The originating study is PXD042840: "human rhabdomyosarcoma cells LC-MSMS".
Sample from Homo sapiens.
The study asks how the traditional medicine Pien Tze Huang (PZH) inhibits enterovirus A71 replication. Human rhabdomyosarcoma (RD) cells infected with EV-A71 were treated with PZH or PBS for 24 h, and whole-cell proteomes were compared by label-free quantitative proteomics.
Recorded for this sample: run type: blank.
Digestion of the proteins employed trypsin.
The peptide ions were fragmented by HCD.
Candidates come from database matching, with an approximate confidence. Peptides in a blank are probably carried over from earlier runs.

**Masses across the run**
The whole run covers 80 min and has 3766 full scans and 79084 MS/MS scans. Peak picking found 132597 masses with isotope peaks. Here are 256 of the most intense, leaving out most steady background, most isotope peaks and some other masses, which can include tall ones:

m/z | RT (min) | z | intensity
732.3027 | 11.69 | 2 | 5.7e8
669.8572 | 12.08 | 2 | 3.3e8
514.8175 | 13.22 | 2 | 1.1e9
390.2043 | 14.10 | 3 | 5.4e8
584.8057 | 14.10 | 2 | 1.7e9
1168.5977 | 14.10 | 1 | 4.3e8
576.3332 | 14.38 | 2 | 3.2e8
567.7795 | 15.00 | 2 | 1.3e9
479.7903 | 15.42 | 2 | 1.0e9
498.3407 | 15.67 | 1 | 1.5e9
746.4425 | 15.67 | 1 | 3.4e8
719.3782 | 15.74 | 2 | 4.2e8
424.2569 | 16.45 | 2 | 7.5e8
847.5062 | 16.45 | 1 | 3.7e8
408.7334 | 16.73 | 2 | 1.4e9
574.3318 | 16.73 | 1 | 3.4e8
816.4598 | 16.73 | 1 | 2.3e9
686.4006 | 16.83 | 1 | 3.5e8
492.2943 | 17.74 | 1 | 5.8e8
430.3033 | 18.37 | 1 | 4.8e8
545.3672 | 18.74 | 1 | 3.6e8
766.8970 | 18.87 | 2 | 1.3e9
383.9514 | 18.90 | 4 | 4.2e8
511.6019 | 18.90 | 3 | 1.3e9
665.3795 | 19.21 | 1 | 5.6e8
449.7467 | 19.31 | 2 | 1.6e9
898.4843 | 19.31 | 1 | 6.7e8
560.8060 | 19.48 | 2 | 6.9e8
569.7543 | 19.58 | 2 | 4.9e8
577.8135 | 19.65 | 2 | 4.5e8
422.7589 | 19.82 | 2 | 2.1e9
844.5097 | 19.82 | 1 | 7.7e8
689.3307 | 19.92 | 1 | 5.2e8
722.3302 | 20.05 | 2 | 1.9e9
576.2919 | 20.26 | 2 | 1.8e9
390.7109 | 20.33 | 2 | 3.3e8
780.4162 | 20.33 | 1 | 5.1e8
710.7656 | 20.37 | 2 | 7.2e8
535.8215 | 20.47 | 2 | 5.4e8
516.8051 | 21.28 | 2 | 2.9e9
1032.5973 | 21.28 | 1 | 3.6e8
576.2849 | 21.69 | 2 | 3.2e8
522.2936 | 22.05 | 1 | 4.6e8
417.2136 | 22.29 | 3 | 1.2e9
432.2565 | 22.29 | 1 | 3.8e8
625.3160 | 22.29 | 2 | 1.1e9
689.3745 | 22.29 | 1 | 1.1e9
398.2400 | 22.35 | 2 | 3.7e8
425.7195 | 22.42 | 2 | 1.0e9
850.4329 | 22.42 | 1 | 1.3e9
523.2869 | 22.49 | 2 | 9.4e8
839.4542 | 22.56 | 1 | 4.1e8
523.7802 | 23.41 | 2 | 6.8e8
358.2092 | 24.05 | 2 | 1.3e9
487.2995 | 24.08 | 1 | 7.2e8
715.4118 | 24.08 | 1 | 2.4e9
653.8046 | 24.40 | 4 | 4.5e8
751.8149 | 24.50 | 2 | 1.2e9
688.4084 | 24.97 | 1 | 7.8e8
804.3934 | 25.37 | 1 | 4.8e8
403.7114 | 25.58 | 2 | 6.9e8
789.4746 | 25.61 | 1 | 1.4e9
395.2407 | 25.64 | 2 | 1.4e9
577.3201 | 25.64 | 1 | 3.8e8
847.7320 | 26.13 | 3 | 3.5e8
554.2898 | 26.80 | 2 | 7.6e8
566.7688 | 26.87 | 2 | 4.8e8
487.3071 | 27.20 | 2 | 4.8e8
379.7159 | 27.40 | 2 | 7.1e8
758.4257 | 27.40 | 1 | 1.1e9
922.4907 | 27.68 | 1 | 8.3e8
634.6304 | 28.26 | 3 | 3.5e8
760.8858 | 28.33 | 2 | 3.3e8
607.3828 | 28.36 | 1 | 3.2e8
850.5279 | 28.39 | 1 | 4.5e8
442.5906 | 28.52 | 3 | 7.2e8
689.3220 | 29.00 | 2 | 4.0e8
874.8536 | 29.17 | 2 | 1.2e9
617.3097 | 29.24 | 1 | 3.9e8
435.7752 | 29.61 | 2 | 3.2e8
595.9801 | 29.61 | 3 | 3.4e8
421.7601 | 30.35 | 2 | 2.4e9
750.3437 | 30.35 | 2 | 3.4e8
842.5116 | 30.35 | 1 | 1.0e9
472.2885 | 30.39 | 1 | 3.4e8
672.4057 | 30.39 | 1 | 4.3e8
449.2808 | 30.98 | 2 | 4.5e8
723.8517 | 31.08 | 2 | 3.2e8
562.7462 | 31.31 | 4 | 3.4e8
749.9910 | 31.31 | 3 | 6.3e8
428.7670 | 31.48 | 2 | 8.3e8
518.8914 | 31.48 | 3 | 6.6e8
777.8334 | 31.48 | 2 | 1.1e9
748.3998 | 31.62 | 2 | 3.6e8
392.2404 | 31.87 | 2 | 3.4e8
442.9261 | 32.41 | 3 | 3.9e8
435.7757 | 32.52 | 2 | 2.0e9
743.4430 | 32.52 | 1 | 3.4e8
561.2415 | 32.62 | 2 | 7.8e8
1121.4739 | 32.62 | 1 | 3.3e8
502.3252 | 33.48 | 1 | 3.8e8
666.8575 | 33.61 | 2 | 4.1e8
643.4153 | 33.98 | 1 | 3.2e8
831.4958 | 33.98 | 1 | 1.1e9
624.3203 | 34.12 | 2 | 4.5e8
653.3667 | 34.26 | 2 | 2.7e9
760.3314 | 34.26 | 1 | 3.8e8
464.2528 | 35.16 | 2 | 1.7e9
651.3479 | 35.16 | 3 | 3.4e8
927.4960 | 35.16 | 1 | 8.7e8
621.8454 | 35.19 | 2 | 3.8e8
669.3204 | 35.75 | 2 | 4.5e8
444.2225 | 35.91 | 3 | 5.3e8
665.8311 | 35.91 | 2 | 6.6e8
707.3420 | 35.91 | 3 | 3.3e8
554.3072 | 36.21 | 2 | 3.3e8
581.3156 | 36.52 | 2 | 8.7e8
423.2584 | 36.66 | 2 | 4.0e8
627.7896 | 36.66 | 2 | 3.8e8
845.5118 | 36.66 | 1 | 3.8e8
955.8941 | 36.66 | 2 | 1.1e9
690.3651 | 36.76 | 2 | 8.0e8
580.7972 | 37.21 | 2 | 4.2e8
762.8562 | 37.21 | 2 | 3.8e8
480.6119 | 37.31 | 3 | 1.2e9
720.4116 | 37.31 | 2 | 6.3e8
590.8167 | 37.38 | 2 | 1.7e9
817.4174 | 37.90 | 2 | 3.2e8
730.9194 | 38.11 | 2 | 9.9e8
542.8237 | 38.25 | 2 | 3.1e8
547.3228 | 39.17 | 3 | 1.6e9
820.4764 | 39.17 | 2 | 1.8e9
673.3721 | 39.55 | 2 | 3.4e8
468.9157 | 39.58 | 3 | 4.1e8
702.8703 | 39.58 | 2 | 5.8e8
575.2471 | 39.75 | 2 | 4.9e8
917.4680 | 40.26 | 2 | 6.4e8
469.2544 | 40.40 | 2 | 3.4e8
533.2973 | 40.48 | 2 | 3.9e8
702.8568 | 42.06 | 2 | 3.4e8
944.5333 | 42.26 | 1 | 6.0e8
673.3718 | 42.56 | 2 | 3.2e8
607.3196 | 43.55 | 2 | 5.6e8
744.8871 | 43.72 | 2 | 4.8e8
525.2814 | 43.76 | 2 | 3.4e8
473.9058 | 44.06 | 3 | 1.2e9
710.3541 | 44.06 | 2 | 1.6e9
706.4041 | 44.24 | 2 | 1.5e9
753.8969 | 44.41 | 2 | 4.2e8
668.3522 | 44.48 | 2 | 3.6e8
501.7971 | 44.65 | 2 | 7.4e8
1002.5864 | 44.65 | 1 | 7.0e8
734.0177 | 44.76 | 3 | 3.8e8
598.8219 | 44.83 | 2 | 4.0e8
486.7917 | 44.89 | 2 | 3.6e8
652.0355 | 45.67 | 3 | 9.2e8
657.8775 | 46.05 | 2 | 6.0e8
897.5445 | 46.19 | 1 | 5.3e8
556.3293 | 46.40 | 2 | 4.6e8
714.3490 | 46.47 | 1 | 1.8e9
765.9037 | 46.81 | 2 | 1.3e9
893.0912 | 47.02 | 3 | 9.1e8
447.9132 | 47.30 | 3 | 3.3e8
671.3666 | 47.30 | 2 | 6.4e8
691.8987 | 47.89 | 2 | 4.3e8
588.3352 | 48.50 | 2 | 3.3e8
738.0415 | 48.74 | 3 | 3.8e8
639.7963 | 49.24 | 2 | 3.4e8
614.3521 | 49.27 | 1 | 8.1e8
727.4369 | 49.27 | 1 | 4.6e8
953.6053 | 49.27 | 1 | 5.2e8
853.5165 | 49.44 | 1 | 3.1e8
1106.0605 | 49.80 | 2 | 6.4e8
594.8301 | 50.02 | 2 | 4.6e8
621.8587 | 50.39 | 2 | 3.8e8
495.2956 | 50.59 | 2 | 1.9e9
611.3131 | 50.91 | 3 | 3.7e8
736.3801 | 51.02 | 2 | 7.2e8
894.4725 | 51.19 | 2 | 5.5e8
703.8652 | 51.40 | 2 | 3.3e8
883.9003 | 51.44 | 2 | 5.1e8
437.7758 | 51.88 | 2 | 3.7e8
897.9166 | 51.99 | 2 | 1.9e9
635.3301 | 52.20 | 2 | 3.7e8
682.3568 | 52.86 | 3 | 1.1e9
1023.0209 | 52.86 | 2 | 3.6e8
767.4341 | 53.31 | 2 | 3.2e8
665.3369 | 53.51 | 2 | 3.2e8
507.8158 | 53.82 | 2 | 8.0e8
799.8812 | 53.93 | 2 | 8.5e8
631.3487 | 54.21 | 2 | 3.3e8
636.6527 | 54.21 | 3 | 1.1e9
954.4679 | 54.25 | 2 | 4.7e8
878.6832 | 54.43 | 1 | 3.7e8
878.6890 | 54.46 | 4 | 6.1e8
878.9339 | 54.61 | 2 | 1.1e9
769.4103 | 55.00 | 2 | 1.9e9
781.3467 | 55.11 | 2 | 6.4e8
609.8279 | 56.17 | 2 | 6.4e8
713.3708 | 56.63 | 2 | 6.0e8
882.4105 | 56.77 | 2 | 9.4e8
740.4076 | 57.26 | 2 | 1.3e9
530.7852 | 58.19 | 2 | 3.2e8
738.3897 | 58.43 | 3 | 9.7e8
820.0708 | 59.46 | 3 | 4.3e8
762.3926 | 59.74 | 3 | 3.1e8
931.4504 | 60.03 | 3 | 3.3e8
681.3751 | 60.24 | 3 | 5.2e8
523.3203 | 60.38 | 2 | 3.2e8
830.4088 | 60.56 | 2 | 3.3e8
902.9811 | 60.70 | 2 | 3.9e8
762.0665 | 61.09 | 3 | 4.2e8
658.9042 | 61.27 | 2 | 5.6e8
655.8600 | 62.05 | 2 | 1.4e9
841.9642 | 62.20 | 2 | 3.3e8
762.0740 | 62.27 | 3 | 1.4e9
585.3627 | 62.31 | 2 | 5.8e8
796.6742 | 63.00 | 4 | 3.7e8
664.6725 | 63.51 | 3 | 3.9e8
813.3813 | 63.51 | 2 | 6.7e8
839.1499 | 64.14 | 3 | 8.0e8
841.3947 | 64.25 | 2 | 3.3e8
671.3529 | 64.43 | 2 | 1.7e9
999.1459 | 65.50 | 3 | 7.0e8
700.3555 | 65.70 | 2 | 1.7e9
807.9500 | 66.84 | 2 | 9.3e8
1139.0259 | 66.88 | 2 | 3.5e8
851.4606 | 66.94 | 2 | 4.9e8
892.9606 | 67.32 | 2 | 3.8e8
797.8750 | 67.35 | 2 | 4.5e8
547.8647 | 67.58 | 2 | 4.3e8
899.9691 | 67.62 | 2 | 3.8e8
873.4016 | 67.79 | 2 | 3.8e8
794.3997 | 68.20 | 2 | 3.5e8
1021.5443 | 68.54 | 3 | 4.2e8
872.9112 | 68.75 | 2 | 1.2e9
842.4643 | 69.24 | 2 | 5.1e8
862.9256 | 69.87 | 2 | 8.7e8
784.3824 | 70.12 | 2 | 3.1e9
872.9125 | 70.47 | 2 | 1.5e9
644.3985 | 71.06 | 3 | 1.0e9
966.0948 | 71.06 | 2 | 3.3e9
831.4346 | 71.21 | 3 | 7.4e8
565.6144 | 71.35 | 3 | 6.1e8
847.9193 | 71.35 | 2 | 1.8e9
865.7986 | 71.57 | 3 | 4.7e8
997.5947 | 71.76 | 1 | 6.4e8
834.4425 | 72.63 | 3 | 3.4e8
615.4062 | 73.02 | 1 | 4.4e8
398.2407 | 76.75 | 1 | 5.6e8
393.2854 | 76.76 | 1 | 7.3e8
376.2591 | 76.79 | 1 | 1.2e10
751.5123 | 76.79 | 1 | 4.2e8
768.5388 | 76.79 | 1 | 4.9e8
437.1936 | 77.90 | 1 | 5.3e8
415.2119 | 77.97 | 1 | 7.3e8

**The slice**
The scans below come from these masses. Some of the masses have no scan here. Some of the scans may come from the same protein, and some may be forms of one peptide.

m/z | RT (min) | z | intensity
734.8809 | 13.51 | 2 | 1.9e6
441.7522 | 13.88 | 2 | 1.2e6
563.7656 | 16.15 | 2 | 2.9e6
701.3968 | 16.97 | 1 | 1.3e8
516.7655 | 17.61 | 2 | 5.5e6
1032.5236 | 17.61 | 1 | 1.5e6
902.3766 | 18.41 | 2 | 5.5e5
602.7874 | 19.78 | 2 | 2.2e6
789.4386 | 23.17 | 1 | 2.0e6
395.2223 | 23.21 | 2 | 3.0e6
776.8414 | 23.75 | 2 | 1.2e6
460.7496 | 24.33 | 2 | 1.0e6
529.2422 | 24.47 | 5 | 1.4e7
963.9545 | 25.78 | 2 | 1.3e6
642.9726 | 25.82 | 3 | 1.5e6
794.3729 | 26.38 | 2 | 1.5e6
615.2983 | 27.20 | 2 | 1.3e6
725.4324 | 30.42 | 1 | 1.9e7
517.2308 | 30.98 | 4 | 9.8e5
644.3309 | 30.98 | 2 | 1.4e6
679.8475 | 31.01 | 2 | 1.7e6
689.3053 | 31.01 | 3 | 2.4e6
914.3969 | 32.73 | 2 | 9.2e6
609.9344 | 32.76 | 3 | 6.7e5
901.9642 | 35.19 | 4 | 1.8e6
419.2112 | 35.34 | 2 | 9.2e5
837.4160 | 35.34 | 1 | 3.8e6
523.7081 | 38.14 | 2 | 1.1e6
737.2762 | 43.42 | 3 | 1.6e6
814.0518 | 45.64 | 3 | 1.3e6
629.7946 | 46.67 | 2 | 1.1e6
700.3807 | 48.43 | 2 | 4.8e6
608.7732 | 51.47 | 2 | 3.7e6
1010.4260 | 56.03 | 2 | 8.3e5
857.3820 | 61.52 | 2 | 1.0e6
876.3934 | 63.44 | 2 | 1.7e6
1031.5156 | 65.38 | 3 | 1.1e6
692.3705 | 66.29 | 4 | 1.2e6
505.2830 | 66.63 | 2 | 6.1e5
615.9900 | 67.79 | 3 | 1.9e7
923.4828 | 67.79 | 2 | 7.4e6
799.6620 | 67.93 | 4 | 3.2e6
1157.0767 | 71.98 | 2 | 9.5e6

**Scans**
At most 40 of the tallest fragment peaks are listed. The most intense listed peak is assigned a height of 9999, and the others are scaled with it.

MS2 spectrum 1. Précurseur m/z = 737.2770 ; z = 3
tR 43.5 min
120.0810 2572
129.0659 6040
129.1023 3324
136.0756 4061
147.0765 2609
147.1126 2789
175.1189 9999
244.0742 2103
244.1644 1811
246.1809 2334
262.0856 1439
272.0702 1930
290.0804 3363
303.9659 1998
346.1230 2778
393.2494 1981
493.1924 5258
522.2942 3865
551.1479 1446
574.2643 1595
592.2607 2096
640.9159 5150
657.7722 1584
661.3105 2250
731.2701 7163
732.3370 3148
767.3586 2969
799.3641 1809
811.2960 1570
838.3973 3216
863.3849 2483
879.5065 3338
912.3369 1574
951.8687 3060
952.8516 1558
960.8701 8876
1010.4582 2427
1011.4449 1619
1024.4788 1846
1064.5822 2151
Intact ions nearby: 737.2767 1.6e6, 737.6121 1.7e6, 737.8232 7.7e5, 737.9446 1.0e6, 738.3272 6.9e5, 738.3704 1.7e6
Peptide candidates: {"EC(+57.02)PSDEC(+57.02)GAGVFMASHFDR and a calcium ion in place of two protons (+37.947 Da), position not fixed by the fragments": 0.40}
Fragment ions: 120.0810 imm. F | 129.0659 int GA | 175.1189 y1 | 262.0856 a2 | 272.0702 b2-H2O | 290.0804 b2 | 574.2643 y4 | 640.9159 y17+++ | 661.3105 y5 | 731.2701 parent-H2O+++ | 732.3370 y6 | 863.3849 y7 | 912.3369 y16++ | 951.8687 y17-H2O++ | 960.8701 y17++ | 1010.4582 y8

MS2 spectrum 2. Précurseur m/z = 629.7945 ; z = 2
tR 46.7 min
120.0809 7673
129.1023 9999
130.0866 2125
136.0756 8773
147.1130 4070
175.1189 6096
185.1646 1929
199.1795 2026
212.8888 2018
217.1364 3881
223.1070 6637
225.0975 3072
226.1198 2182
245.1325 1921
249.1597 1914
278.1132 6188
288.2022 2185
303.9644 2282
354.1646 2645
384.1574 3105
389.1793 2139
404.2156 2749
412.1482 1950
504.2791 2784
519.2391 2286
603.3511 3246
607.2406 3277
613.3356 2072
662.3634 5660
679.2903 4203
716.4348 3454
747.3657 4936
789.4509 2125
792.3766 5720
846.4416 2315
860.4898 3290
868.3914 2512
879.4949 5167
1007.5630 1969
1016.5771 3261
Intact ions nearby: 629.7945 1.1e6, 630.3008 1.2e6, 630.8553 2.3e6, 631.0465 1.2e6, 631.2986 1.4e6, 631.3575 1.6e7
Peptide candidates: {"YNIMAFN(+0.98)AADK": 0.98}
Fragment ions: 120.0809 imm. F | 129.1023 y1-H2O | 130.0866 y1-NH3 | 136.0756 imm. Y | 147.1130 y1 | 278.1132 b2 | 404.2156 y4 | 519.2391 y5 | 868.3914 y8

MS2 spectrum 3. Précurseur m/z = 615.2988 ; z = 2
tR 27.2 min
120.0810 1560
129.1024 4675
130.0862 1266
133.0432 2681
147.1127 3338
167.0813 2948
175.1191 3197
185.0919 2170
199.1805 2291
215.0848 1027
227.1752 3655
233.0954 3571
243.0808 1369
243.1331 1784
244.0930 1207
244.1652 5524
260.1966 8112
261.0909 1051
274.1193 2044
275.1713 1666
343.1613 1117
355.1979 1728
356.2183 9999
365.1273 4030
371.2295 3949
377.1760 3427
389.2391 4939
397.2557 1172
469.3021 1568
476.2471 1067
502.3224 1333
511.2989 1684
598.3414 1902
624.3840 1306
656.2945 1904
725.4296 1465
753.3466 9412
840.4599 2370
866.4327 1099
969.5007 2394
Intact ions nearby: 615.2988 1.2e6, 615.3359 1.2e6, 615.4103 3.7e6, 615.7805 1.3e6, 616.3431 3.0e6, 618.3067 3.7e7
Peptide candidates: {"EMEDTLNHLK": 0.99}
Fragment ions: 129.1024 y1-H2O | 130.0862 y1-NH3 | 147.1127 y1 | 233.0954 a2 | 243.0808 b2-H2O | 260.1966 y2 | 261.0909 b2 | 397.2557 y3 | 476.2471 y8-H2O++ | 511.2989 y4 | 624.3840 y5 | 725.4296 y6 | 840.4599 y7 | 969.5007 y8
Apparently also in the isolation window: GFC(+57.02)LPPHC(+57.02)SR/2 at m/z 615.78, with 175.1191 y1 | 365.1273 b3 | 656.2945 y5 | 753.3466 y6 | 866.4327 y7

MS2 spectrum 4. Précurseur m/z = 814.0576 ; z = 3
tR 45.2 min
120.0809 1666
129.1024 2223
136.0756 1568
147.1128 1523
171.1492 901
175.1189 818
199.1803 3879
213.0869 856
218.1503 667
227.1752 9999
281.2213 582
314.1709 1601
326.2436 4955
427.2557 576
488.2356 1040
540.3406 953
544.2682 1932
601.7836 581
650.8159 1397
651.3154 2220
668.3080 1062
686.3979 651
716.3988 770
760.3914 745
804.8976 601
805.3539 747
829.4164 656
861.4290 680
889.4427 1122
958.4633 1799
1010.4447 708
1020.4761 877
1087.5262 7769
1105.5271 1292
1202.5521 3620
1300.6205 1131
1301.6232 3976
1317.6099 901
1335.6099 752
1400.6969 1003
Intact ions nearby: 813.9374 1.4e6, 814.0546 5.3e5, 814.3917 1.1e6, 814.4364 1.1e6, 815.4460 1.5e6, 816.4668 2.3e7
Peptide candidates: {"LRFPAEDEFPDLSAHN(+0.98)NHMAK": 0.45, "LRFPAEDEFPDLSAHNN(+0.98)HMAK": 0.40}
The fragments leave the site open.
Fragment ions, taking the likeliest candidate: 120.0809 imm. F | 129.1024 y1-H2O | 147.1128 y1 | 218.1503 y2 | 544.2682 b9-H2O++ | 668.3080 y12++ | 829.4164 b7 | 958.4633 b8 | 1010.4447 y9 | 1087.5262 b9-H2O | 1105.5271 b9 | 1317.6099 b11 | 1335.6099 y12

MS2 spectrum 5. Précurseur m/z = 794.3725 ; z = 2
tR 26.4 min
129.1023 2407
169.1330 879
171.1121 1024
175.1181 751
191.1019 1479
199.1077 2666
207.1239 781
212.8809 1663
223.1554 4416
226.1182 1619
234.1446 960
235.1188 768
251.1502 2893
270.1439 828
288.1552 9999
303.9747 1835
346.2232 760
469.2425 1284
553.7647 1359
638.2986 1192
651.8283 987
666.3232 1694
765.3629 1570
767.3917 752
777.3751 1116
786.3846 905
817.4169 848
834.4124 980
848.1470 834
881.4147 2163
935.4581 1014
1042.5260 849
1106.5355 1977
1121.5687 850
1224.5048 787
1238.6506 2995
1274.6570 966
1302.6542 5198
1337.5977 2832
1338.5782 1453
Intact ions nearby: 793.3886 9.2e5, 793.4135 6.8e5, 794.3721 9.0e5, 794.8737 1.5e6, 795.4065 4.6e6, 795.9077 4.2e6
Peptide candidates: {"HILEDSC(+57.02)AELGESK": 0.60}
Fragment ions: 129.1023 y1-H2O | 223.1554 a2 | 234.1446 y2 | 251.1502 b2 | 346.2232 b3-H2O | 1224.5048 y11 | 1337.5977 y12

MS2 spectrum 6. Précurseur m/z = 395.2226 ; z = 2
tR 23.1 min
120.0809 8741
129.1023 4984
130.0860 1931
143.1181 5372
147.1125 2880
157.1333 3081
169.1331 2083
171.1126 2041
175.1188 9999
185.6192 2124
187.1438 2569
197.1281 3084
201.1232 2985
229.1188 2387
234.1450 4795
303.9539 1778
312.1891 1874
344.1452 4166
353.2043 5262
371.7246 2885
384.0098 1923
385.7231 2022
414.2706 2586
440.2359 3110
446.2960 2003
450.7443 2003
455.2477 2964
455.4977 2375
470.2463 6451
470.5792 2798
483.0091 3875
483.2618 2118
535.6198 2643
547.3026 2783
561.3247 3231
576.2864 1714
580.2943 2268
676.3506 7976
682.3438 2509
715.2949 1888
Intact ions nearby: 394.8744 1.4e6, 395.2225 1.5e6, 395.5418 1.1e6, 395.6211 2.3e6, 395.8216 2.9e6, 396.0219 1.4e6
Peptide candidates: {"LDDLVSK": 0.99}
Fragment ions: 129.1023 y1-H2O | 130.0860 y1-NH3 | 147.1125 y1 | 201.1232 a2 | 229.1188 b2 | 234.1450 y2 | 344.1452 b3 | 446.2960 y4 | 561.3247 y5 | 676.3506 y6

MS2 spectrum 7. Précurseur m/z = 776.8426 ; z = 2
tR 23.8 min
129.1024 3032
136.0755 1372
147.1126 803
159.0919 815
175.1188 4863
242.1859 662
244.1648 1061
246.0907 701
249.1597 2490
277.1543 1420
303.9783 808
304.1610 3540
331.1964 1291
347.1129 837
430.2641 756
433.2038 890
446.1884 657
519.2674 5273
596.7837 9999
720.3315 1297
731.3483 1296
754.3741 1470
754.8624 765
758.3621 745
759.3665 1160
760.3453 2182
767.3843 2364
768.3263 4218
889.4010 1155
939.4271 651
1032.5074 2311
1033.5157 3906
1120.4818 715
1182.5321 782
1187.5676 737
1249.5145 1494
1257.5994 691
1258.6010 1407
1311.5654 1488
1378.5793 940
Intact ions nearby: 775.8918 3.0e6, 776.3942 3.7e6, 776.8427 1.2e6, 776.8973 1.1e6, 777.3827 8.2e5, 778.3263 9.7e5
Peptide candidates: {"NMDFREPTEEER": 0.99}
Fragment ions: 175.1188 y1 | 246.0907 b2 | 304.1610 y2 | 433.2038 y3 | 596.7837 y9++ | 760.3453 y6 | 768.3263 parent-NH3++ | 1120.4818 b9 | 1249.5145 b10

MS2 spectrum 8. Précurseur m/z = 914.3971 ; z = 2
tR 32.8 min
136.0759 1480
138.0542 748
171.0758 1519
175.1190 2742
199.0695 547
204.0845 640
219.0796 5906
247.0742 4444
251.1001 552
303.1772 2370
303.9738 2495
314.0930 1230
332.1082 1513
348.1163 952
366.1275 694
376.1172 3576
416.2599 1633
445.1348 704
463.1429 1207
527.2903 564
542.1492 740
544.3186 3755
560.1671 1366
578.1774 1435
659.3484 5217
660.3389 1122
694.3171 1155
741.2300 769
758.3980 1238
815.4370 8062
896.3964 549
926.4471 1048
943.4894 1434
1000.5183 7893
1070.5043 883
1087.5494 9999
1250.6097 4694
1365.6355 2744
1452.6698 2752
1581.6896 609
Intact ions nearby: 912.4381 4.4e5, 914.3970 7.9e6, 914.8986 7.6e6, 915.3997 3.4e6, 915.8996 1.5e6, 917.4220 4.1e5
Peptide candidates: {"DMESDYSGQGVDQLQR": 0.99}
Fragment ions: 136.0759 imm. Y | 175.1190 y1 | 219.0796 a2 | 247.0742 b2 | 251.1001 int YS | 303.1772 y2 | 332.1082 int ESD | 348.1163 int SDY-H2O | 366.1275 int SDY | 376.1172 b3 | 416.2599 y3 | 445.1348 b4-H2O | 463.1429 b4 | 527.2903 y4-NH3 | 544.3186 y4 | 560.1671 b5-H2O | 578.1774 b5 | 659.3484 y5 | 741.2300 b6 | 815.4370 y7 | 943.4894 y8 | 1000.5183 y9 | 1087.5494 y10 | 1250.6097 y11 | 1365.6355 y12 | 1452.6698 y13

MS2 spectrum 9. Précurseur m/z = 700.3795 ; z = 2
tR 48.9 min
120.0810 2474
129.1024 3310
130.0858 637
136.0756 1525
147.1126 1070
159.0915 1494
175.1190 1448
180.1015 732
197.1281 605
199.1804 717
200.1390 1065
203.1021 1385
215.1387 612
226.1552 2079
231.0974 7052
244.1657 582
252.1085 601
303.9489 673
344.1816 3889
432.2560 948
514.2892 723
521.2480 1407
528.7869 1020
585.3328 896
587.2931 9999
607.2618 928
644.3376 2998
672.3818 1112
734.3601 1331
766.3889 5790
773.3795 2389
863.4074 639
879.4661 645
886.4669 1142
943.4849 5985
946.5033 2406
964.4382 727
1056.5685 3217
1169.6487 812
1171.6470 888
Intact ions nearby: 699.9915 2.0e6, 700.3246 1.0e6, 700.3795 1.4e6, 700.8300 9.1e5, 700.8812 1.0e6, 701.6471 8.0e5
Peptide candidates: {"TEILGIEPDREK": 0.99}
Fragment ions: 129.1024 y1-H2O | 130.0858 y1-NH3 | 147.1126 y1 | 203.1021 a2 | 231.0974 b2 | 344.1816 b3 | 432.2560 y3 | 514.2892 b5 | 528.7869 y9++ | 585.3328 y10++ | 644.3376 y5 | 773.3795 y6 | 886.4669 y7 | 943.4849 y8 | 1056.5685 y9 | 1169.6487 y10

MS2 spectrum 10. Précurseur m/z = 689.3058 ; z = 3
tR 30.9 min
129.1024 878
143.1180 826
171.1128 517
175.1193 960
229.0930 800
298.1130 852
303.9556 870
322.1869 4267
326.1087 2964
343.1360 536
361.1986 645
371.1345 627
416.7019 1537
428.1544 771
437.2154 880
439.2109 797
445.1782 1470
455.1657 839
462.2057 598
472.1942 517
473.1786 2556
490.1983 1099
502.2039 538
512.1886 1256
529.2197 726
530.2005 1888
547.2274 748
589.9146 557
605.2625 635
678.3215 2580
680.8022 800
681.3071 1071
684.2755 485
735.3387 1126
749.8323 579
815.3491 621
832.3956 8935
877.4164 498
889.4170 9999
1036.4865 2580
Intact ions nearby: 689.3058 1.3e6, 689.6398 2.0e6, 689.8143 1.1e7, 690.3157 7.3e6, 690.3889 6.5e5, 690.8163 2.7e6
Peptide candidates: {"AVEHMFETEDGSKDEWR": 0.90}
Fragment ions: 143.1180 a2 | 171.1128 b2 | 175.1193 y1 | 361.1986 y2 | 437.2154 b4 | 439.2109 y7++ | 605.2625 y4 | 749.8323 y12++ | 815.3491 y13++ | 877.4164 y7

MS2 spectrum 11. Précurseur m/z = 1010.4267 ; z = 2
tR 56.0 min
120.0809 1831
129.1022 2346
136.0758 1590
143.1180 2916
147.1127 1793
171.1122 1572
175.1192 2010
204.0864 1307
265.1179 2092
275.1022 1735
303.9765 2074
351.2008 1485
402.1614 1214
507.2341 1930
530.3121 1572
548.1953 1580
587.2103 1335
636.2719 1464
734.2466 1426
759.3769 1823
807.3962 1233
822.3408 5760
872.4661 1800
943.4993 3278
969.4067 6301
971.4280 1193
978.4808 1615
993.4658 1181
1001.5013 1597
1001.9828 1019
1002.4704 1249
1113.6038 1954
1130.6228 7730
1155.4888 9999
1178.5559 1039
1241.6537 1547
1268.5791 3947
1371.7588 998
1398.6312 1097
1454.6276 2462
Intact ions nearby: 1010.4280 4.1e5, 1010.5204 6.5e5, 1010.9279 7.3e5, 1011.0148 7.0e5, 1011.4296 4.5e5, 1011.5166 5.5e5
Peptide candidates: {"EYGDTGEIWFGEESMNR": 0.99}
Fragment ions: 120.0809 imm. F | 136.0758 imm. Y | 175.1192 y1 | 265.1179 a2 | 275.1022 b2-H2O | 507.2341 y4 | 548.1953 b5-H2O | 636.2719 y5 | 822.3408 y7 | 969.4067 y8 | 1155.4888 y9 | 1268.5791 y10 | 1454.6276 y12
Apparently also in the isolation window: AGGSASAM(+15.99)LQPLLDNQVGFK/2 at m/z 1010.52, with 147.1127 y1 | 351.2008 y3 | 807.3962 y7 | 1130.6228 y10 | 1371.7588 y12

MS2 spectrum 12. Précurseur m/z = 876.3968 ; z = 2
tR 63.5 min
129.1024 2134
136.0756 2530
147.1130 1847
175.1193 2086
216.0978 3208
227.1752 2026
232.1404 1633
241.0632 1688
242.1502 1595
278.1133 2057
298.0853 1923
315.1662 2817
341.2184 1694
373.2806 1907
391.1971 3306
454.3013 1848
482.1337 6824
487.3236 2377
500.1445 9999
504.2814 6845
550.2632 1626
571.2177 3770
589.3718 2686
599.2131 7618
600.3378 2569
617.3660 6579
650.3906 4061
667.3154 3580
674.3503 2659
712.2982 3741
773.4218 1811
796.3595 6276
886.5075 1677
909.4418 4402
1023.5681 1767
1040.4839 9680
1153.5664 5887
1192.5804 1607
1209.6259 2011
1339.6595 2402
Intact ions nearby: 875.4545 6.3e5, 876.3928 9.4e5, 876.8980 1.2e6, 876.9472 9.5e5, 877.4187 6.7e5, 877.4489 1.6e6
Peptide candidates: {"C(+39.99)PGSDVIMIESANYGR": 0.75}
Fragment ions: 136.0756 imm. Y | 175.1193 y1 | 232.1404 y2 | 241.0632 b2 | 278.1133 int NY | 298.0853 b3 | 482.1337 b5-H2O | 500.1445 b5 | 571.2177 a6 | 599.2131 b6 | 667.3154 y6 | 712.2982 b7 | 796.3595 y7 | 909.4418 y8 | 1040.4839 y9 | 1153.5664 y10

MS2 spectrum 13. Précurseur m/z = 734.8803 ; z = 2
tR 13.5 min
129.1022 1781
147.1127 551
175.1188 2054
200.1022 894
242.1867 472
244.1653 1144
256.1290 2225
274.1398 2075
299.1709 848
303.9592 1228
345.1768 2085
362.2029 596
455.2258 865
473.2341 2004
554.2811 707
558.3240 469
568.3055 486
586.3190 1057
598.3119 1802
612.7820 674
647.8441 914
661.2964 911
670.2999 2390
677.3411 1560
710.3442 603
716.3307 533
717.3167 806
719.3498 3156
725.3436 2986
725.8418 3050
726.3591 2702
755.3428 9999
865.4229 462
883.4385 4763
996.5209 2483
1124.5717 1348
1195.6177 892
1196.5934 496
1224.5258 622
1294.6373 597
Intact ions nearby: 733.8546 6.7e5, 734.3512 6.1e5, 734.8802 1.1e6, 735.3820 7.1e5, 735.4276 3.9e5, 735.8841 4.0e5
Peptide candidates: {"SSVAQIKPSSGHDR": 0.99}
Fragment ions: 175.1188 y1 | 200.1022 int AQ | 242.1867 int IK | 256.1290 b3-H2O | 274.1398 b3 | 299.1709 int VAQ | 345.1768 b4 | 455.2258 b5-H2O | 473.2341 b5 | 554.2811 y10-NH3++ | 558.3240 a6 | 568.3055 b6-H2O | 586.3190 b6 | 598.3119 y11++ | 647.8441 y12++ | 726.3591 parent-NH3++ | 755.3428 y7 | 865.4229 y8-H2O | 883.4385 y8 | 996.5209 y9 | 1124.5717 y10 | 1195.6177 y11 | 1294.6373 b13

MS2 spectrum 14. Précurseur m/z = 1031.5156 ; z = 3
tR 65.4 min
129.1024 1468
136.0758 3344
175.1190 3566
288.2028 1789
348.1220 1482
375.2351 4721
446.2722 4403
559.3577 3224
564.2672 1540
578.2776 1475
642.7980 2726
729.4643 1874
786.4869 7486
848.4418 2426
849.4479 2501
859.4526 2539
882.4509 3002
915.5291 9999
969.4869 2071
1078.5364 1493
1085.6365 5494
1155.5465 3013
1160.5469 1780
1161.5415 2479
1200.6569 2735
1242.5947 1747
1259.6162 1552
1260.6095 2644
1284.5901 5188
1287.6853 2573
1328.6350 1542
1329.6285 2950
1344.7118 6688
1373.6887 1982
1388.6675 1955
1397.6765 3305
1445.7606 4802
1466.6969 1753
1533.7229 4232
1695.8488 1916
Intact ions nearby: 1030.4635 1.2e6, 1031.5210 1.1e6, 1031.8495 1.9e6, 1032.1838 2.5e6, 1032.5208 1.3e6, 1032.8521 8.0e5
Peptide candidates: {"ALGGHMTTLSGEEISYTGSDGIEGGLLASIR": 0.99}
Fragment ions: 136.0758 imm. Y | 175.1190 y1 | 288.2028 y2 | 375.2351 y3 | 446.2722 y4 | 559.3577 y5 | 578.2776 b12++ | 642.7980 b13++ | 729.4643 y7 | 786.4869 y8 | 848.4418 y17++ | 882.4509 b9 | 915.5291 y9 | 969.4869 b10 | 1085.6365 y11 | 1155.5465 b12 | 1200.6569 y12 | 1284.5901 b13 | 1287.6853 y13 | 1344.7118 y14 | 1388.6675 y27-H2O++ | 1397.6765 b14 | 1445.7606 y15 | 1466.6969 b15-H2O | 1695.8488 y17

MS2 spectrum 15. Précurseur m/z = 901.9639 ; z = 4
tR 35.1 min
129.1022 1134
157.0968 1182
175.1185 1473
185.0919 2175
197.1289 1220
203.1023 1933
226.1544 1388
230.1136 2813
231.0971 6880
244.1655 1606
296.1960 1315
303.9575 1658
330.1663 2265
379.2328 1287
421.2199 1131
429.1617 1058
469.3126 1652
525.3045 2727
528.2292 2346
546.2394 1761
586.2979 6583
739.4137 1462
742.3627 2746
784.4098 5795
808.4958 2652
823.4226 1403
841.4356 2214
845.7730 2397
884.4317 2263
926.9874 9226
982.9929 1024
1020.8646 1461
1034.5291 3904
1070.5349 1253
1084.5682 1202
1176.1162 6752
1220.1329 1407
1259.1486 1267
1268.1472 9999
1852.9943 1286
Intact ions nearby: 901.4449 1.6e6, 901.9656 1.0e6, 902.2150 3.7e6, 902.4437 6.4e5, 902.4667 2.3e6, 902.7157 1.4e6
Peptide candidates: {"TEVSEPVVTQPSPSVSQPSTSQSEEKAPELPKPK": 0.90}
Fragment ions: 129.1022 y1-H2O | 157.0968 int PS-CO | 185.0919 int PS | 197.1289 int PV | 203.1023 a2 | 226.1544 y2-H2O | 230.1136 int TQ | 231.0971 b2 | 244.1655 y2 | 296.1960 int PVV | 330.1663 b3 | 469.3126 y4 | 525.3045 int PVVTQ | 528.2292 b5-H2O | 546.2394 b5 | 742.3627 b7 | 784.4098 y14++ | 808.4958 y7 | 823.4226 b8-H2O | 841.4356 b8 | 845.7730 y24+++ | 926.9874 y17++ | 1034.5291 y19++ | 1070.5349 b10 | 1176.1162 y22++ | 1259.1486 y24-H2O++ | 1268.1472 y24++ | 1852.9943 y17

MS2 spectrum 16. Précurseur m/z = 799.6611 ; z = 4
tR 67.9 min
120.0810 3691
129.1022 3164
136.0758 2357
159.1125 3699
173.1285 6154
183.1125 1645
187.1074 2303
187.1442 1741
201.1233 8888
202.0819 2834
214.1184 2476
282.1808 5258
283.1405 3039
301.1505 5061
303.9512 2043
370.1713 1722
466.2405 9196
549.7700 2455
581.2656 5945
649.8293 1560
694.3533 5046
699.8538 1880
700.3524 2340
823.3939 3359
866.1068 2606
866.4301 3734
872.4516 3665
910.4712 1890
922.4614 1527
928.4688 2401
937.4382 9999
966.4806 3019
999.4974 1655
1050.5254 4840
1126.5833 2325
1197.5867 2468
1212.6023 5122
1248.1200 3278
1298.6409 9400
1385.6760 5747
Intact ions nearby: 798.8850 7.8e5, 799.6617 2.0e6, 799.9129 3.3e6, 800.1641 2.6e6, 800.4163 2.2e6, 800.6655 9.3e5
Peptide candidates: {"LSVNSVTAGDYSRPLHISTFINELDSGFR": 0.99}
Fragment ions: 120.0810 imm. F | 136.0758 imm. Y | 159.1125 int SV-CO | 173.1285 a2 | 183.1125 b2-H2O | 187.1074 int SV | 201.1233 b2 | 202.0819 int NS | 214.1184 int VN | 282.1808 b3-H2O | 283.1405 int SVN-H2O | 301.1505 int SVN | 466.2405 y4 | 581.2656 y5 | 649.8293 y11++ | 694.3533 y6 | 823.3939 y7 | 866.1068 y23+++ | 866.4301 y15-NH3++ | 872.4516 b24+++ | 937.4382 y8 | 1050.5254 y9 | 1126.5833 y19++ | 1197.5867 y10 | 1212.6023 y21++ | 1248.1200 y22++ | 1298.6409 y11 | 1385.6760 y12

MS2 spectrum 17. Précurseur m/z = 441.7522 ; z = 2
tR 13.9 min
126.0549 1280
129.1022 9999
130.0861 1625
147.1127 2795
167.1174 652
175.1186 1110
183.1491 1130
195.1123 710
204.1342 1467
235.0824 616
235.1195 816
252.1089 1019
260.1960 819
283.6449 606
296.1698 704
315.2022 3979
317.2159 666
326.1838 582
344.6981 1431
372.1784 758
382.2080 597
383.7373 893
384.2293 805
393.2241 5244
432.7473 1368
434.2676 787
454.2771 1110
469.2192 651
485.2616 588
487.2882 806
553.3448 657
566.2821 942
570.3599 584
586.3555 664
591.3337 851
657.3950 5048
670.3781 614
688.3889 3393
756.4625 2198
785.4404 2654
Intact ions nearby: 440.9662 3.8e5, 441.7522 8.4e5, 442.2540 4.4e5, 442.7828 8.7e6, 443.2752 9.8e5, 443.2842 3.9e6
Peptide candidates: {"PPPHHIGK": 0.99}
Fragment ions: 129.1022 y1-H2O | 130.0861 y1-NH3 | 147.1127 y1 | 167.1174 a2 | 195.1123 b2 | 204.1342 y2 | 235.1195 int PH | 283.6449 b5++ | 296.1698 y5++ | 317.2159 y3 | 344.6981 y6++ | 372.1784 int PHH | 393.2241 y7++ | 432.7473 parent-H2O++ | 454.2771 y4 | 485.2616 int PHHI | 566.2821 b5 | 591.3337 y5 | 688.3889 y6 | 785.4404 y7

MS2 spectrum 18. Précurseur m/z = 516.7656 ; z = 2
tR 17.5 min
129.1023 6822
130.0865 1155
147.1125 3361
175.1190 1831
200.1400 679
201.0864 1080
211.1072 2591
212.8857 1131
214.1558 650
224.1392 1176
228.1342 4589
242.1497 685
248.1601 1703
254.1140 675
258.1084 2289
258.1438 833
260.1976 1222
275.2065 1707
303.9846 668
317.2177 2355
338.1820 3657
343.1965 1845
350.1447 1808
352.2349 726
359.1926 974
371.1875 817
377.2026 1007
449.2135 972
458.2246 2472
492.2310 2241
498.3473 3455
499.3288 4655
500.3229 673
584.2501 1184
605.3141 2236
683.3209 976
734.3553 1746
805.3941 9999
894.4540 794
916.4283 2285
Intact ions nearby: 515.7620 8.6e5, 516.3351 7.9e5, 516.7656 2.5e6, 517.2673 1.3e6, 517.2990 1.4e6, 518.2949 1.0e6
Peptide candidates: {"VQAELDETK": 0.99}
Fragment ions: 129.1023 y1-H2O | 130.0865 y1-NH3 | 147.1125 y1 | 200.1400 a2 | 201.0864 int AE | 211.1072 b2-NH3 | 228.1342 b2 | 248.1601 y2 | 359.1926 y3-H2O | 377.2026 y3 | 458.2246 y8-H2O++ | 492.2310 y4 | 605.3141 y5 | 734.3553 y6 | 805.3941 y7 | 916.4283 y8-NH3

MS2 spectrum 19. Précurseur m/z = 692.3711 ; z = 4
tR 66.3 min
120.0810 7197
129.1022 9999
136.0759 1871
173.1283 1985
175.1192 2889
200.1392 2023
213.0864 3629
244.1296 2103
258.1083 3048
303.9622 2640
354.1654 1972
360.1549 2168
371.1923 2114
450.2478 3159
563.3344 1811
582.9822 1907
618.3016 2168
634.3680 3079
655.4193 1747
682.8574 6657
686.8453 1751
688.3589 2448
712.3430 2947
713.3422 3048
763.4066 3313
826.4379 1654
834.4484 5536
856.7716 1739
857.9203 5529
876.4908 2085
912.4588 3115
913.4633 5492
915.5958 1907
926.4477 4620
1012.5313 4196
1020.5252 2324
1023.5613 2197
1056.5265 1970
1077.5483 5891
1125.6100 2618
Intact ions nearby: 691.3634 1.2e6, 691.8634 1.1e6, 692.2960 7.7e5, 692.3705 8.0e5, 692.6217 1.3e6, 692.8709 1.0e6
Peptide candidates: {"KATAAVIFLHGLGDTGHGWAEAFAGIR": 0.90}
Fragment ions: 120.0810 imm. F | 175.1192 y1 | 200.1392 b2 | 244.1296 int ATA | 563.3344 y5 | 582.9822 b18+++ | 634.3680 y6 | 655.4193 b7 | 686.8453 y13++ | 763.4066 y7 | 834.4484 y8 | 857.9203 y17++ | 926.4477 y18++ | 1020.5252 y9 | 1056.5265 y20++ | 1077.5483 y10

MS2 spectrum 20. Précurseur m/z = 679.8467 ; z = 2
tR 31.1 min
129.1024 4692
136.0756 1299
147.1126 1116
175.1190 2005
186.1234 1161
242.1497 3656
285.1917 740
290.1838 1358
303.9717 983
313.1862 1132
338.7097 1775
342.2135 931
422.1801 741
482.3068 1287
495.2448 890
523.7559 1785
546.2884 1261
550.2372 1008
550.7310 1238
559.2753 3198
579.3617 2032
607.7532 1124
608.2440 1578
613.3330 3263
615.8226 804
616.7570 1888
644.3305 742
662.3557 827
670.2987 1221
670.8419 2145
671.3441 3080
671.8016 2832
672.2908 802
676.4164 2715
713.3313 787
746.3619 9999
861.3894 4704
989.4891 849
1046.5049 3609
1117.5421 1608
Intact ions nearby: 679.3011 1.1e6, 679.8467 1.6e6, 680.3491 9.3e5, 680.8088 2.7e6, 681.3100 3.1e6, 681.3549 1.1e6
Peptide candidates: {"AGLAGKDPVQC(+57.02)SR": 0.99}
Fragment ions: 175.1190 y1 | 186.1234 int GK | 242.1497 b3 | 285.1917 a4 | 313.1862 b4 | 422.1801 y3 | 495.2448 y8++ | 523.7559 y9++ | 550.2372 y4 | 559.2753 y10++ | 613.3330 b7 | 615.8226 y11++ | 644.3305 y12++ | 670.8419 parent-H2O++ | 671.3441 parent-H2O++ isotope | 746.3619 y6 | 861.3894 y7 | 989.4891 y8 | 1046.5049 y9 | 1117.5421 y10

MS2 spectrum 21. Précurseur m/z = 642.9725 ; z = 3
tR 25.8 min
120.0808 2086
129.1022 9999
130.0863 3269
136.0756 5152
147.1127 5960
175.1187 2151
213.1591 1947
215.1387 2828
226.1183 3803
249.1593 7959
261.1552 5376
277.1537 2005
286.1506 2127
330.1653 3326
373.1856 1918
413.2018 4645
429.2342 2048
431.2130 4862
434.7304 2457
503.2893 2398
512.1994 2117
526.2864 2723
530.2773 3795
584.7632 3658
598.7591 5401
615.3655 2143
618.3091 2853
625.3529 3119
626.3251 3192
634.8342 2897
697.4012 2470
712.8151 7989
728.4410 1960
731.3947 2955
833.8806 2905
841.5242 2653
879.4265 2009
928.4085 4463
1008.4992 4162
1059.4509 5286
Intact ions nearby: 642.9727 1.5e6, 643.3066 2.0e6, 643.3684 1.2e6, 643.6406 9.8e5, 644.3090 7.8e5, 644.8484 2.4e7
Peptide candidates: {"VANDRDQEMHIDLENK": 0.90}
Fragment ions: 129.1022 y1-H2O | 130.0863 y1-NH3 | 147.1127 y1 | 261.1552 y2 | 434.7304 y7++ | 598.7591 b10++ | 618.3091 y5 | 712.8151 b12++ | 731.3947 y6 | 833.8806 b14++ | 928.4085 b8 | 1059.4509 b9

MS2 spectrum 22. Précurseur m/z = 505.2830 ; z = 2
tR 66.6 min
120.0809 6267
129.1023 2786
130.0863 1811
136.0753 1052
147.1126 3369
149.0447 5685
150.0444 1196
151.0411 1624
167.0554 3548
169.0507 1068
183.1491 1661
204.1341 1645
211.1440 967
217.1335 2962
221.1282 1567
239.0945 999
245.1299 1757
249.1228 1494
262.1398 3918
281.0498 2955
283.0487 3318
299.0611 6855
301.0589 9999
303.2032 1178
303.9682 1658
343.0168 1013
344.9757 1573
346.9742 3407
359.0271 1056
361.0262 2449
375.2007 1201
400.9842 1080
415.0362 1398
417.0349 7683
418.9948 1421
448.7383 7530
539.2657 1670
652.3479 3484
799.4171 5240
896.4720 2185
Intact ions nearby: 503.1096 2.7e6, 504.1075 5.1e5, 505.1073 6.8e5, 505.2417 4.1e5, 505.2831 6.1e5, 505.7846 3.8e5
Peptide candidates: {"LPFINFMK": 0.99}
Fragment ions: 120.0809 imm. F | 129.1023 y1-H2O | 130.0863 y1-NH3 | 147.1126 y1 | 183.1491 a2 | 211.1440 b2 | 375.2007 int FIN | 448.7383 y7++ | 539.2657 y4 | 652.3479 y5 | 799.4171 y6 | 896.4720 y7

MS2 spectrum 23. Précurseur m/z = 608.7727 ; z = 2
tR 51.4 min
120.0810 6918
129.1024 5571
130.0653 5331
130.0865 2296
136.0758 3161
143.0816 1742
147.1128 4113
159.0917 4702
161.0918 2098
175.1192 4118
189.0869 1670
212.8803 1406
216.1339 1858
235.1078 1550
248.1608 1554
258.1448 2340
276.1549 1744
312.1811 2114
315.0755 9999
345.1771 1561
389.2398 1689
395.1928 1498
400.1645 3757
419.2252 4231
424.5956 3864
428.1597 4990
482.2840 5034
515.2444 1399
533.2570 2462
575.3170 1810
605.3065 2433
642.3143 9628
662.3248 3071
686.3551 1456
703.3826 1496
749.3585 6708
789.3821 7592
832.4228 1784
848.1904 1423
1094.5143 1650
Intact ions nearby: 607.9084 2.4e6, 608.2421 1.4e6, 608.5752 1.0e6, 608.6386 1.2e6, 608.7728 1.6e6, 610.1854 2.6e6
Peptide candidates: {"C(+39.99)GNLFC(+57.02)GLHR": 0.70}
Fragment ions: 120.0810 imm. F | 175.1192 y1 | 312.1811 y2 | 315.0755 b3 | 395.1928 y6++ | 400.1645 a4 | 428.1597 b4 | 482.2840 y4 | 642.3143 y5 | 789.3821 y6

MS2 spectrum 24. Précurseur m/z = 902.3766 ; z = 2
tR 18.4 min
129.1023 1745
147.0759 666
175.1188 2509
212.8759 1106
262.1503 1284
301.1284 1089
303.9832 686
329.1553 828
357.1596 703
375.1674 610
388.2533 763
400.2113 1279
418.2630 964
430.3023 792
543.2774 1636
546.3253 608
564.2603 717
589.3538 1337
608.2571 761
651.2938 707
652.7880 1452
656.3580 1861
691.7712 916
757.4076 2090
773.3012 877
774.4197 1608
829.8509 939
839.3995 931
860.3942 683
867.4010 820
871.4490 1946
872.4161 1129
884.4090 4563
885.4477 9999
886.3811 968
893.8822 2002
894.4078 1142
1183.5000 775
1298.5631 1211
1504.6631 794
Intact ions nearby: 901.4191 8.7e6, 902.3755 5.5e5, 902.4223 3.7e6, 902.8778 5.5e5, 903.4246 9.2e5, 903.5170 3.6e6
Peptide candidates: {"DKMMN(+0.98)GGHYTYSENR": 0.55}
Fragment ions: 175.1188 y1 | 357.1596 b3-H2O | 375.1674 b3 | 1183.5000 y10 | 1298.5631 y11

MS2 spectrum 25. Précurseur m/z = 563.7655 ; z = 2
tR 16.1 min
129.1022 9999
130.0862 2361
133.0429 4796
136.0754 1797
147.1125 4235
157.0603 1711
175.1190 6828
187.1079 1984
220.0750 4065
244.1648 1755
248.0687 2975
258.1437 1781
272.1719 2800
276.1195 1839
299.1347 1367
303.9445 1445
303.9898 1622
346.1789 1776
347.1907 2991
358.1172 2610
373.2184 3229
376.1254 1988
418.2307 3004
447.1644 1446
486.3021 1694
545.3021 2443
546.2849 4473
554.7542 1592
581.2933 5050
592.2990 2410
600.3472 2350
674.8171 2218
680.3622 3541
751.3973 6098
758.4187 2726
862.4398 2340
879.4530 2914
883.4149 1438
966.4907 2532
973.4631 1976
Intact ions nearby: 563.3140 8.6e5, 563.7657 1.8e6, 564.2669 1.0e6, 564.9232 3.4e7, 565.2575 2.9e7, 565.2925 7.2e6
Peptide candidates: {"C(+57.02)SQAVYAAEK": 0.99}
Fragment ions: 129.1022 y1-H2O | 130.0862 y1-NH3 | 133.0429 a1 | 136.0754 imm. Y | 147.1125 y1 | 220.0750 a2 | 248.0687 b2 | 258.1437 y2-H2O | 347.1907 y3 | 358.1172 b3-H2O | 376.1254 b3 | 418.2307 y4 | 447.1644 b4 | 554.7542 parent-H2O++ | 581.2933 y5 | 680.3622 y6 | 751.3973 y7 | 862.4398 y8-NH3 | 879.4530 y8 | 966.4907 y9

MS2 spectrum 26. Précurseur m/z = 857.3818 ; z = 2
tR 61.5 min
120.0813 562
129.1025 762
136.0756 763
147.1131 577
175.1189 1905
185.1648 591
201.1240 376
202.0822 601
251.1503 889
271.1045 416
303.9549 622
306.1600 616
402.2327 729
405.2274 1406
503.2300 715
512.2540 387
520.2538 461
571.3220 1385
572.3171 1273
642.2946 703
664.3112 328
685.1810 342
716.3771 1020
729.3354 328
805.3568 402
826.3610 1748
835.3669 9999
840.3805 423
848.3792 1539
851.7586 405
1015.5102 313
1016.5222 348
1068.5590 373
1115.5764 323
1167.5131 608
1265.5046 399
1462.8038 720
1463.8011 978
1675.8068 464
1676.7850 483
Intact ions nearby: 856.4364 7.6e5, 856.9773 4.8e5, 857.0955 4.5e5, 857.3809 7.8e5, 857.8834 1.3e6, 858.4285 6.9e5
Peptide candidates: {"GAEEMETVIPVDVMR plus a calcium ion in place of two protons (+37.947 Da), site not determined": 0.40}
Fragment ions: 175.1189 y1 | 306.1600 y2 | 405.2274 y3 | 503.2300 y4-NH3 | 520.2538 y4 | 685.1810 b6 | 716.3771 y6 | 848.3792 parent-H2O++

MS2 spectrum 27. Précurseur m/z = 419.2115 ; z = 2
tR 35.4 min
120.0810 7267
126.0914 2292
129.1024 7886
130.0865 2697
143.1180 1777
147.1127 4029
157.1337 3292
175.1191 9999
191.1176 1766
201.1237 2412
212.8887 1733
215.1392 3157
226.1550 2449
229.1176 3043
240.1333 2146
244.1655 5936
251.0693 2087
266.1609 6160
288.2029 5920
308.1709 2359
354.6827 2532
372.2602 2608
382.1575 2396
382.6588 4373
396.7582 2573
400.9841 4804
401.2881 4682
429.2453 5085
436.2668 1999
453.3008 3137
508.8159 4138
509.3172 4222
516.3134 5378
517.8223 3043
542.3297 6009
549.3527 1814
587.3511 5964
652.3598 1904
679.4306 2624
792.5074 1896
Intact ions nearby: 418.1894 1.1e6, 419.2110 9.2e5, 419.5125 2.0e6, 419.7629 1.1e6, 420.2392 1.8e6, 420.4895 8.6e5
Peptide candidates: {"VC(+47.98)ADLIR": 0.90}
Fragment ions: 175.1191 y1 | 251.0693 b2 | 288.2029 y2 | 401.2881 y3 | 516.3134 y4 | 587.3511 y5

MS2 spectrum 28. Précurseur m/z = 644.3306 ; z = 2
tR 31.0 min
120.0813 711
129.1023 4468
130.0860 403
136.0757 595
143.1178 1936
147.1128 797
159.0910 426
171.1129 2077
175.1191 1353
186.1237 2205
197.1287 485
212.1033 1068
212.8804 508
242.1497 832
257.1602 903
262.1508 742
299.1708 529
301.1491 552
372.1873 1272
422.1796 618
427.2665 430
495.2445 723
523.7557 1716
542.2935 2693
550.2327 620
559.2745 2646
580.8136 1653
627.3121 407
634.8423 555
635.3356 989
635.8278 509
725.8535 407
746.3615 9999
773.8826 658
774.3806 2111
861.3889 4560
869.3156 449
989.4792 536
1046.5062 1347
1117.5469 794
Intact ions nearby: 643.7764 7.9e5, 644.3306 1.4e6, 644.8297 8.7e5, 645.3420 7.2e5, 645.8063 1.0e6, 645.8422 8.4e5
Against scan 20, this peptide measures about 71.03 Da lighter. Recurring here: that scan's y6, y7, y8, y8++, y9, y9++, y10 and y10++. Shifted by that mass: scan 20's b3 to 171.1129 (b2 here), b4 to 242.1497 (b3 here), b7 to 542.2935 (b6 here).
Peptide candidates: {"GLAGKDPVQC(+57.02)SR": 0.99}
Fragment ions: 143.1178 a2 | 171.1129 b2 | 175.1191 y1 | 186.1237 int GK | 197.1287 int PV | 242.1497 b3 | 257.1602 int AGK | 262.1508 y2 | 299.1708 b4 | 301.1491 int GKD | 372.1873 int AGKD | 422.1796 y3 | 427.2665 b5 | 495.2445 y8++ | 523.7557 y9++ | 542.2935 b6 | 559.2745 y10++ | 746.3615 y6 | 861.3889 y7 | 989.4792 y8 | 1046.5062 y9 | 1117.5469 y10

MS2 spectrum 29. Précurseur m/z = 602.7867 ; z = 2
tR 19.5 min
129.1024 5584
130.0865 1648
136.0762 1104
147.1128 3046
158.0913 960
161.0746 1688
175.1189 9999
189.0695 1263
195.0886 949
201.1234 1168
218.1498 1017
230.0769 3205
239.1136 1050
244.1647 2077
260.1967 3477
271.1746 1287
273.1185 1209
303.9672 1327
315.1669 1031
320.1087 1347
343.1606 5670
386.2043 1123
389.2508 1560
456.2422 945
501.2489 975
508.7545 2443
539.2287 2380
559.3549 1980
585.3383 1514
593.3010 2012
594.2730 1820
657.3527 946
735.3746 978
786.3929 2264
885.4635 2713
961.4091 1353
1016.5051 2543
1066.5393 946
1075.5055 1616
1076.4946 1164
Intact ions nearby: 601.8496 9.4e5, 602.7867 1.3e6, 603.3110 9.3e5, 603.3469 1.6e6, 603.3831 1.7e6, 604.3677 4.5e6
Peptide candidates: {"GMMVERPC(+57.02)PK": 0.99}
Fragment ions: 129.1024 y1-H2O | 130.0865 y1-NH3 | 147.1128 y1 | 161.0746 a2 | 189.0695 b2 | 244.1647 y2 | 320.1087 b3 | 501.2489 y4 | 508.7545 y8++ | 594.2730 parent-NH3++ | 657.3527 y5 | 786.3929 y6 | 885.4635 y7 | 961.4091 b8 | 1016.5051 y8

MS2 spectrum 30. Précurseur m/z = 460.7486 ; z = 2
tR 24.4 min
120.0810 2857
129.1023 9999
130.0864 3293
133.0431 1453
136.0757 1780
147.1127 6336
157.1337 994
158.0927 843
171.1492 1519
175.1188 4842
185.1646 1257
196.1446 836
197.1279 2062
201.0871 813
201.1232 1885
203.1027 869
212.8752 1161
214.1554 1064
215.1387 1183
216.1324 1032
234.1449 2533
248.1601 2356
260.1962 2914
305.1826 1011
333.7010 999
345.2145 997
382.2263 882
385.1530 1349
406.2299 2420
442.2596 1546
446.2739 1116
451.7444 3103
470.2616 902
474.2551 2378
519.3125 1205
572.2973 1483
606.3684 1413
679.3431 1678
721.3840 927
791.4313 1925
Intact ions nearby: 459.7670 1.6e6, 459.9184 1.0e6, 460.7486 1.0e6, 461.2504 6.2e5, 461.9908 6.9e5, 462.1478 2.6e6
Peptide candidates: {"QLC(+57.02)LTASK": 0.99}
Fragment ions: 129.1023 y1-H2O | 130.0864 y1-NH3 | 133.0431 imm. C(cam) | 147.1127 y1 | 214.1554 a2 | 216.1324 y2-H2O | 234.1449 y2 | 305.1826 y3 | 385.1530 b3-NH3 | 406.2299 y4 | 451.7444 parent-H2O++ | 519.3125 y5 | 679.3431 y6

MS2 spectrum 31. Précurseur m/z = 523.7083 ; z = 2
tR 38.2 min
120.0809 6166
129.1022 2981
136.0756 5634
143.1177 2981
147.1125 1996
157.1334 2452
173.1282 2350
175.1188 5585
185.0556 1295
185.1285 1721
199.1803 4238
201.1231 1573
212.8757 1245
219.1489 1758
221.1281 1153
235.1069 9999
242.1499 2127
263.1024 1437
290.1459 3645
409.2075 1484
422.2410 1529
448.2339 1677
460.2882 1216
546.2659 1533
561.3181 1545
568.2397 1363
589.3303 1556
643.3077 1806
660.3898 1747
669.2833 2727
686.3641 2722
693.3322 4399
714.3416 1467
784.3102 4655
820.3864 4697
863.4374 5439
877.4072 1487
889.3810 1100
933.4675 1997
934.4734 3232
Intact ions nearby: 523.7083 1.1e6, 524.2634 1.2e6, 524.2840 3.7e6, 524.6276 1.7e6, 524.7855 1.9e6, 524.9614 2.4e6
Peptide candidates: {"DFDTYDDR": 0.99}
Fragment ions: 120.0809 imm. F | 136.0756 imm. Y | 175.1188 y1 | 235.1069 a2 | 263.1024 b2 | 290.1459 y2 | 568.2397 y4 | 669.2833 y5 | 784.3102 y6

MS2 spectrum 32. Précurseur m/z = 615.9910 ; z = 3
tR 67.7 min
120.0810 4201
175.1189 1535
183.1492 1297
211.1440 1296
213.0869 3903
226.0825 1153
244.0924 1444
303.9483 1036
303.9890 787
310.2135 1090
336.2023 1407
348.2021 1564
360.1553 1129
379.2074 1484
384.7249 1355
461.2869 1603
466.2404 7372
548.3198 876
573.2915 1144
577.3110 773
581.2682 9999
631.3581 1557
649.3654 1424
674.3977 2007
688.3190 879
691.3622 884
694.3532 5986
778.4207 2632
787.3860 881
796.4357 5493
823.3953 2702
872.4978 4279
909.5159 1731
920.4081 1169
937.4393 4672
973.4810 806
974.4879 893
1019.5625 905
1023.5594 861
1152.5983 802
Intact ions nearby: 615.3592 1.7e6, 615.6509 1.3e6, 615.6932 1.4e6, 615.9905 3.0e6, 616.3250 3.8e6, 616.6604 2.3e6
Against scan 16, the neutral mass is about 1349.66 Da lighter. The peaks in common include scan 16's y4, y5, y6, y7 and y8.
Peptide candidates: {"PLHISTFINELDSGFR": 0.99}
Fragment ions: 120.0810 imm. F | 175.1189 y1 | 183.1492 a2 | 211.1440 b2 | 226.0825 int NE-H2O | 244.0924 int NE | 348.2021 b3 | 379.2074 y3 | 461.2869 b4 | 466.2404 y4 | 548.3198 b5 | 581.2682 y5 | 631.3581 b6-H2O | 649.3654 b6 | 694.3532 y6 | 778.4207 b7-H2O | 796.4357 b7 | 823.3953 y7 | 909.5159 b8 | 920.4081 y8-NH3 | 937.4393 y8 | 1023.5594 b9 | 1152.5983 b10

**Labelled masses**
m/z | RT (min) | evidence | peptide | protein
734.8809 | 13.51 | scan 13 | SSVAQIKPSSGHDR | CWC22
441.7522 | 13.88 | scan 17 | PPPHHIGK | NDUFS5
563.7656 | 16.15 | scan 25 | C(+57.02)SQAVYAAEK | CSRP1
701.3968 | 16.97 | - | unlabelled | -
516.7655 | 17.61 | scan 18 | VQAELDETK | YKT6
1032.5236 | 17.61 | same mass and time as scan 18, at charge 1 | VQAELDETK | YKT6
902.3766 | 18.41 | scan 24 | DKMMN(+0.98)GGHYTYSENR (uncertain) | PARK7, if the peptide is right
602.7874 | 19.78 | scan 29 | GMMVERPC(+57.02)PK | ADGRL2
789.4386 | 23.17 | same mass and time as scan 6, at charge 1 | LDDLVSK | YKT6
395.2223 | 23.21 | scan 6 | LDDLVSK | YKT6
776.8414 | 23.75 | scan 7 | NMDFREPTEEER | EIF4H
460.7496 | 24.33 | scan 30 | QLC(+57.02)LTASK | CWC22
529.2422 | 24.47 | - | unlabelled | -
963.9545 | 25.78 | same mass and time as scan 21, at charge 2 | VANDRDQEMHIDLENK | CWC22
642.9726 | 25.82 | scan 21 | VANDRDQEMHIDLENK | CWC22
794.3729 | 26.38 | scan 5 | HILEDSC(+57.02)AELGESK (uncertain) | SDE2, if the peptide is right
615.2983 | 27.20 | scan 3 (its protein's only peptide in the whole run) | EMEDTLNHLK | IGFBP3 (rests on one peptide)
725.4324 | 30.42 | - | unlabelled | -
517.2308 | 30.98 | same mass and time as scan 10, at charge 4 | AVEHMFETEDGSKDEWR | SPIN1
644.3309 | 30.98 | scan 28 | GLAGKDPVQC(+57.02)SR | PARK7
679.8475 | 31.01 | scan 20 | AGLAGKDPVQC(+57.02)SR | PARK7
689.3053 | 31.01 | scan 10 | AVEHMFETEDGSKDEWR | SPIN1
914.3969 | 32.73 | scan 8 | DMESDYSGQGVDQLQR | TYMS
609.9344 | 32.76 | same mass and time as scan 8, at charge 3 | DMESDYSGQGVDQLQR | TYMS
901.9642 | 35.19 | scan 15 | TEVSEPVVTQPSPSVSQPSTSQSEEKAPELPKPK | ZFAND5
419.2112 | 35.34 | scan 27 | VC(+47.98)ADLIR | RPS20
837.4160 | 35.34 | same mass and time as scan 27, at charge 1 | VC(+47.98)ADLIR | RPS20
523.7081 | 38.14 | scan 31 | DFDTYDDR | EIF4H
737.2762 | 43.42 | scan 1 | EC(+57.02)PSDEC(+57.02)GAGVFMASHFDR plus a calcium ion in place of two protons (+37.947 Da), site not determined (only a guess) | RPS27A, if the peptide is right
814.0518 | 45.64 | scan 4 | LRFPAEDEFPDLSAHN(+0.98)NHMAK (site uncertain) | CKB
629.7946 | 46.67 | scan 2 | YNIMAFN(+0.98)AADK | GTF2F1
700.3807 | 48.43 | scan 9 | TEILGIEPDREK | TSN
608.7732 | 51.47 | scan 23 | C(+39.99)GNLFC(+57.02)GLHR (uncertain) | ZFAND5, if the peptide is right
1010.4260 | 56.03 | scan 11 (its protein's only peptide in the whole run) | EYGDTGEIWFGEESMNR | EEF1AKMT2 (rests on one peptide)
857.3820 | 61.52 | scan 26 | GAEEMETVIPVDVMR and a calcium ion in place of two protons (+37.947 Da), position not fixed by the fragments (only a guess) | PARK7, if the peptide is right
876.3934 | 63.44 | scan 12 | C(+39.99)PGSDVIMIESANYGR (uncertain) | ADGRL2, if the peptide is right
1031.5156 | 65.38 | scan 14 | ALGGHMTTLSGEEISYTGSDGIEGGLLASIR | BPNT2
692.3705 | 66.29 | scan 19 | KATAAVIFLHGLGDTGHGWAEAFAGIR | LYPLA1
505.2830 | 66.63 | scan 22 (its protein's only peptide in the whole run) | LPFINFMK | ARSK (rests on one peptide)
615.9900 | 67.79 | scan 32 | PLHISTFINELDSGFR | TSN
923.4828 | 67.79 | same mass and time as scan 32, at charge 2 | PLHISTFINELDSGFR | TSN
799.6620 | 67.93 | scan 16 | LSVNSVTAGDYSRPLHISTFINELDSGFR | TSN
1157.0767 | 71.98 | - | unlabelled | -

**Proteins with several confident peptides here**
- Scans 6 and 18: 2 peptides of Synaptobrevin homolog YKT6 (YKT6, O15498). These scans cover residues 142-150 and 167-173 of its 198 residues.
- Scans 7 and 31: 2 peptides of Eukaryotic translation initiation factor 4H (EIF4H, Q15056). These scans cover residues 3-10 and 194-205 of its 248 residues.
- Scans 9, 16 and 32: 3 peptides of Translin (TSN, Q15631). These scans cover residues 120-131 and 154-182 of its 228 residues.
- Scans 13, 21 and 30: 3 peptides of Pre-mRNA-splicing factor CWC22 homolog (CWC22, Q9HCG8). These scans cover residues 3-16, 251-258 and 800-815 of its 908 residues.
- Scans 20 and 28: 2 peptides of Parkinson disease protein 7 (PARK7, Q99497). These scans cover residues 36-48 of its 189 residues. Scans 24 and 26 may belong here too.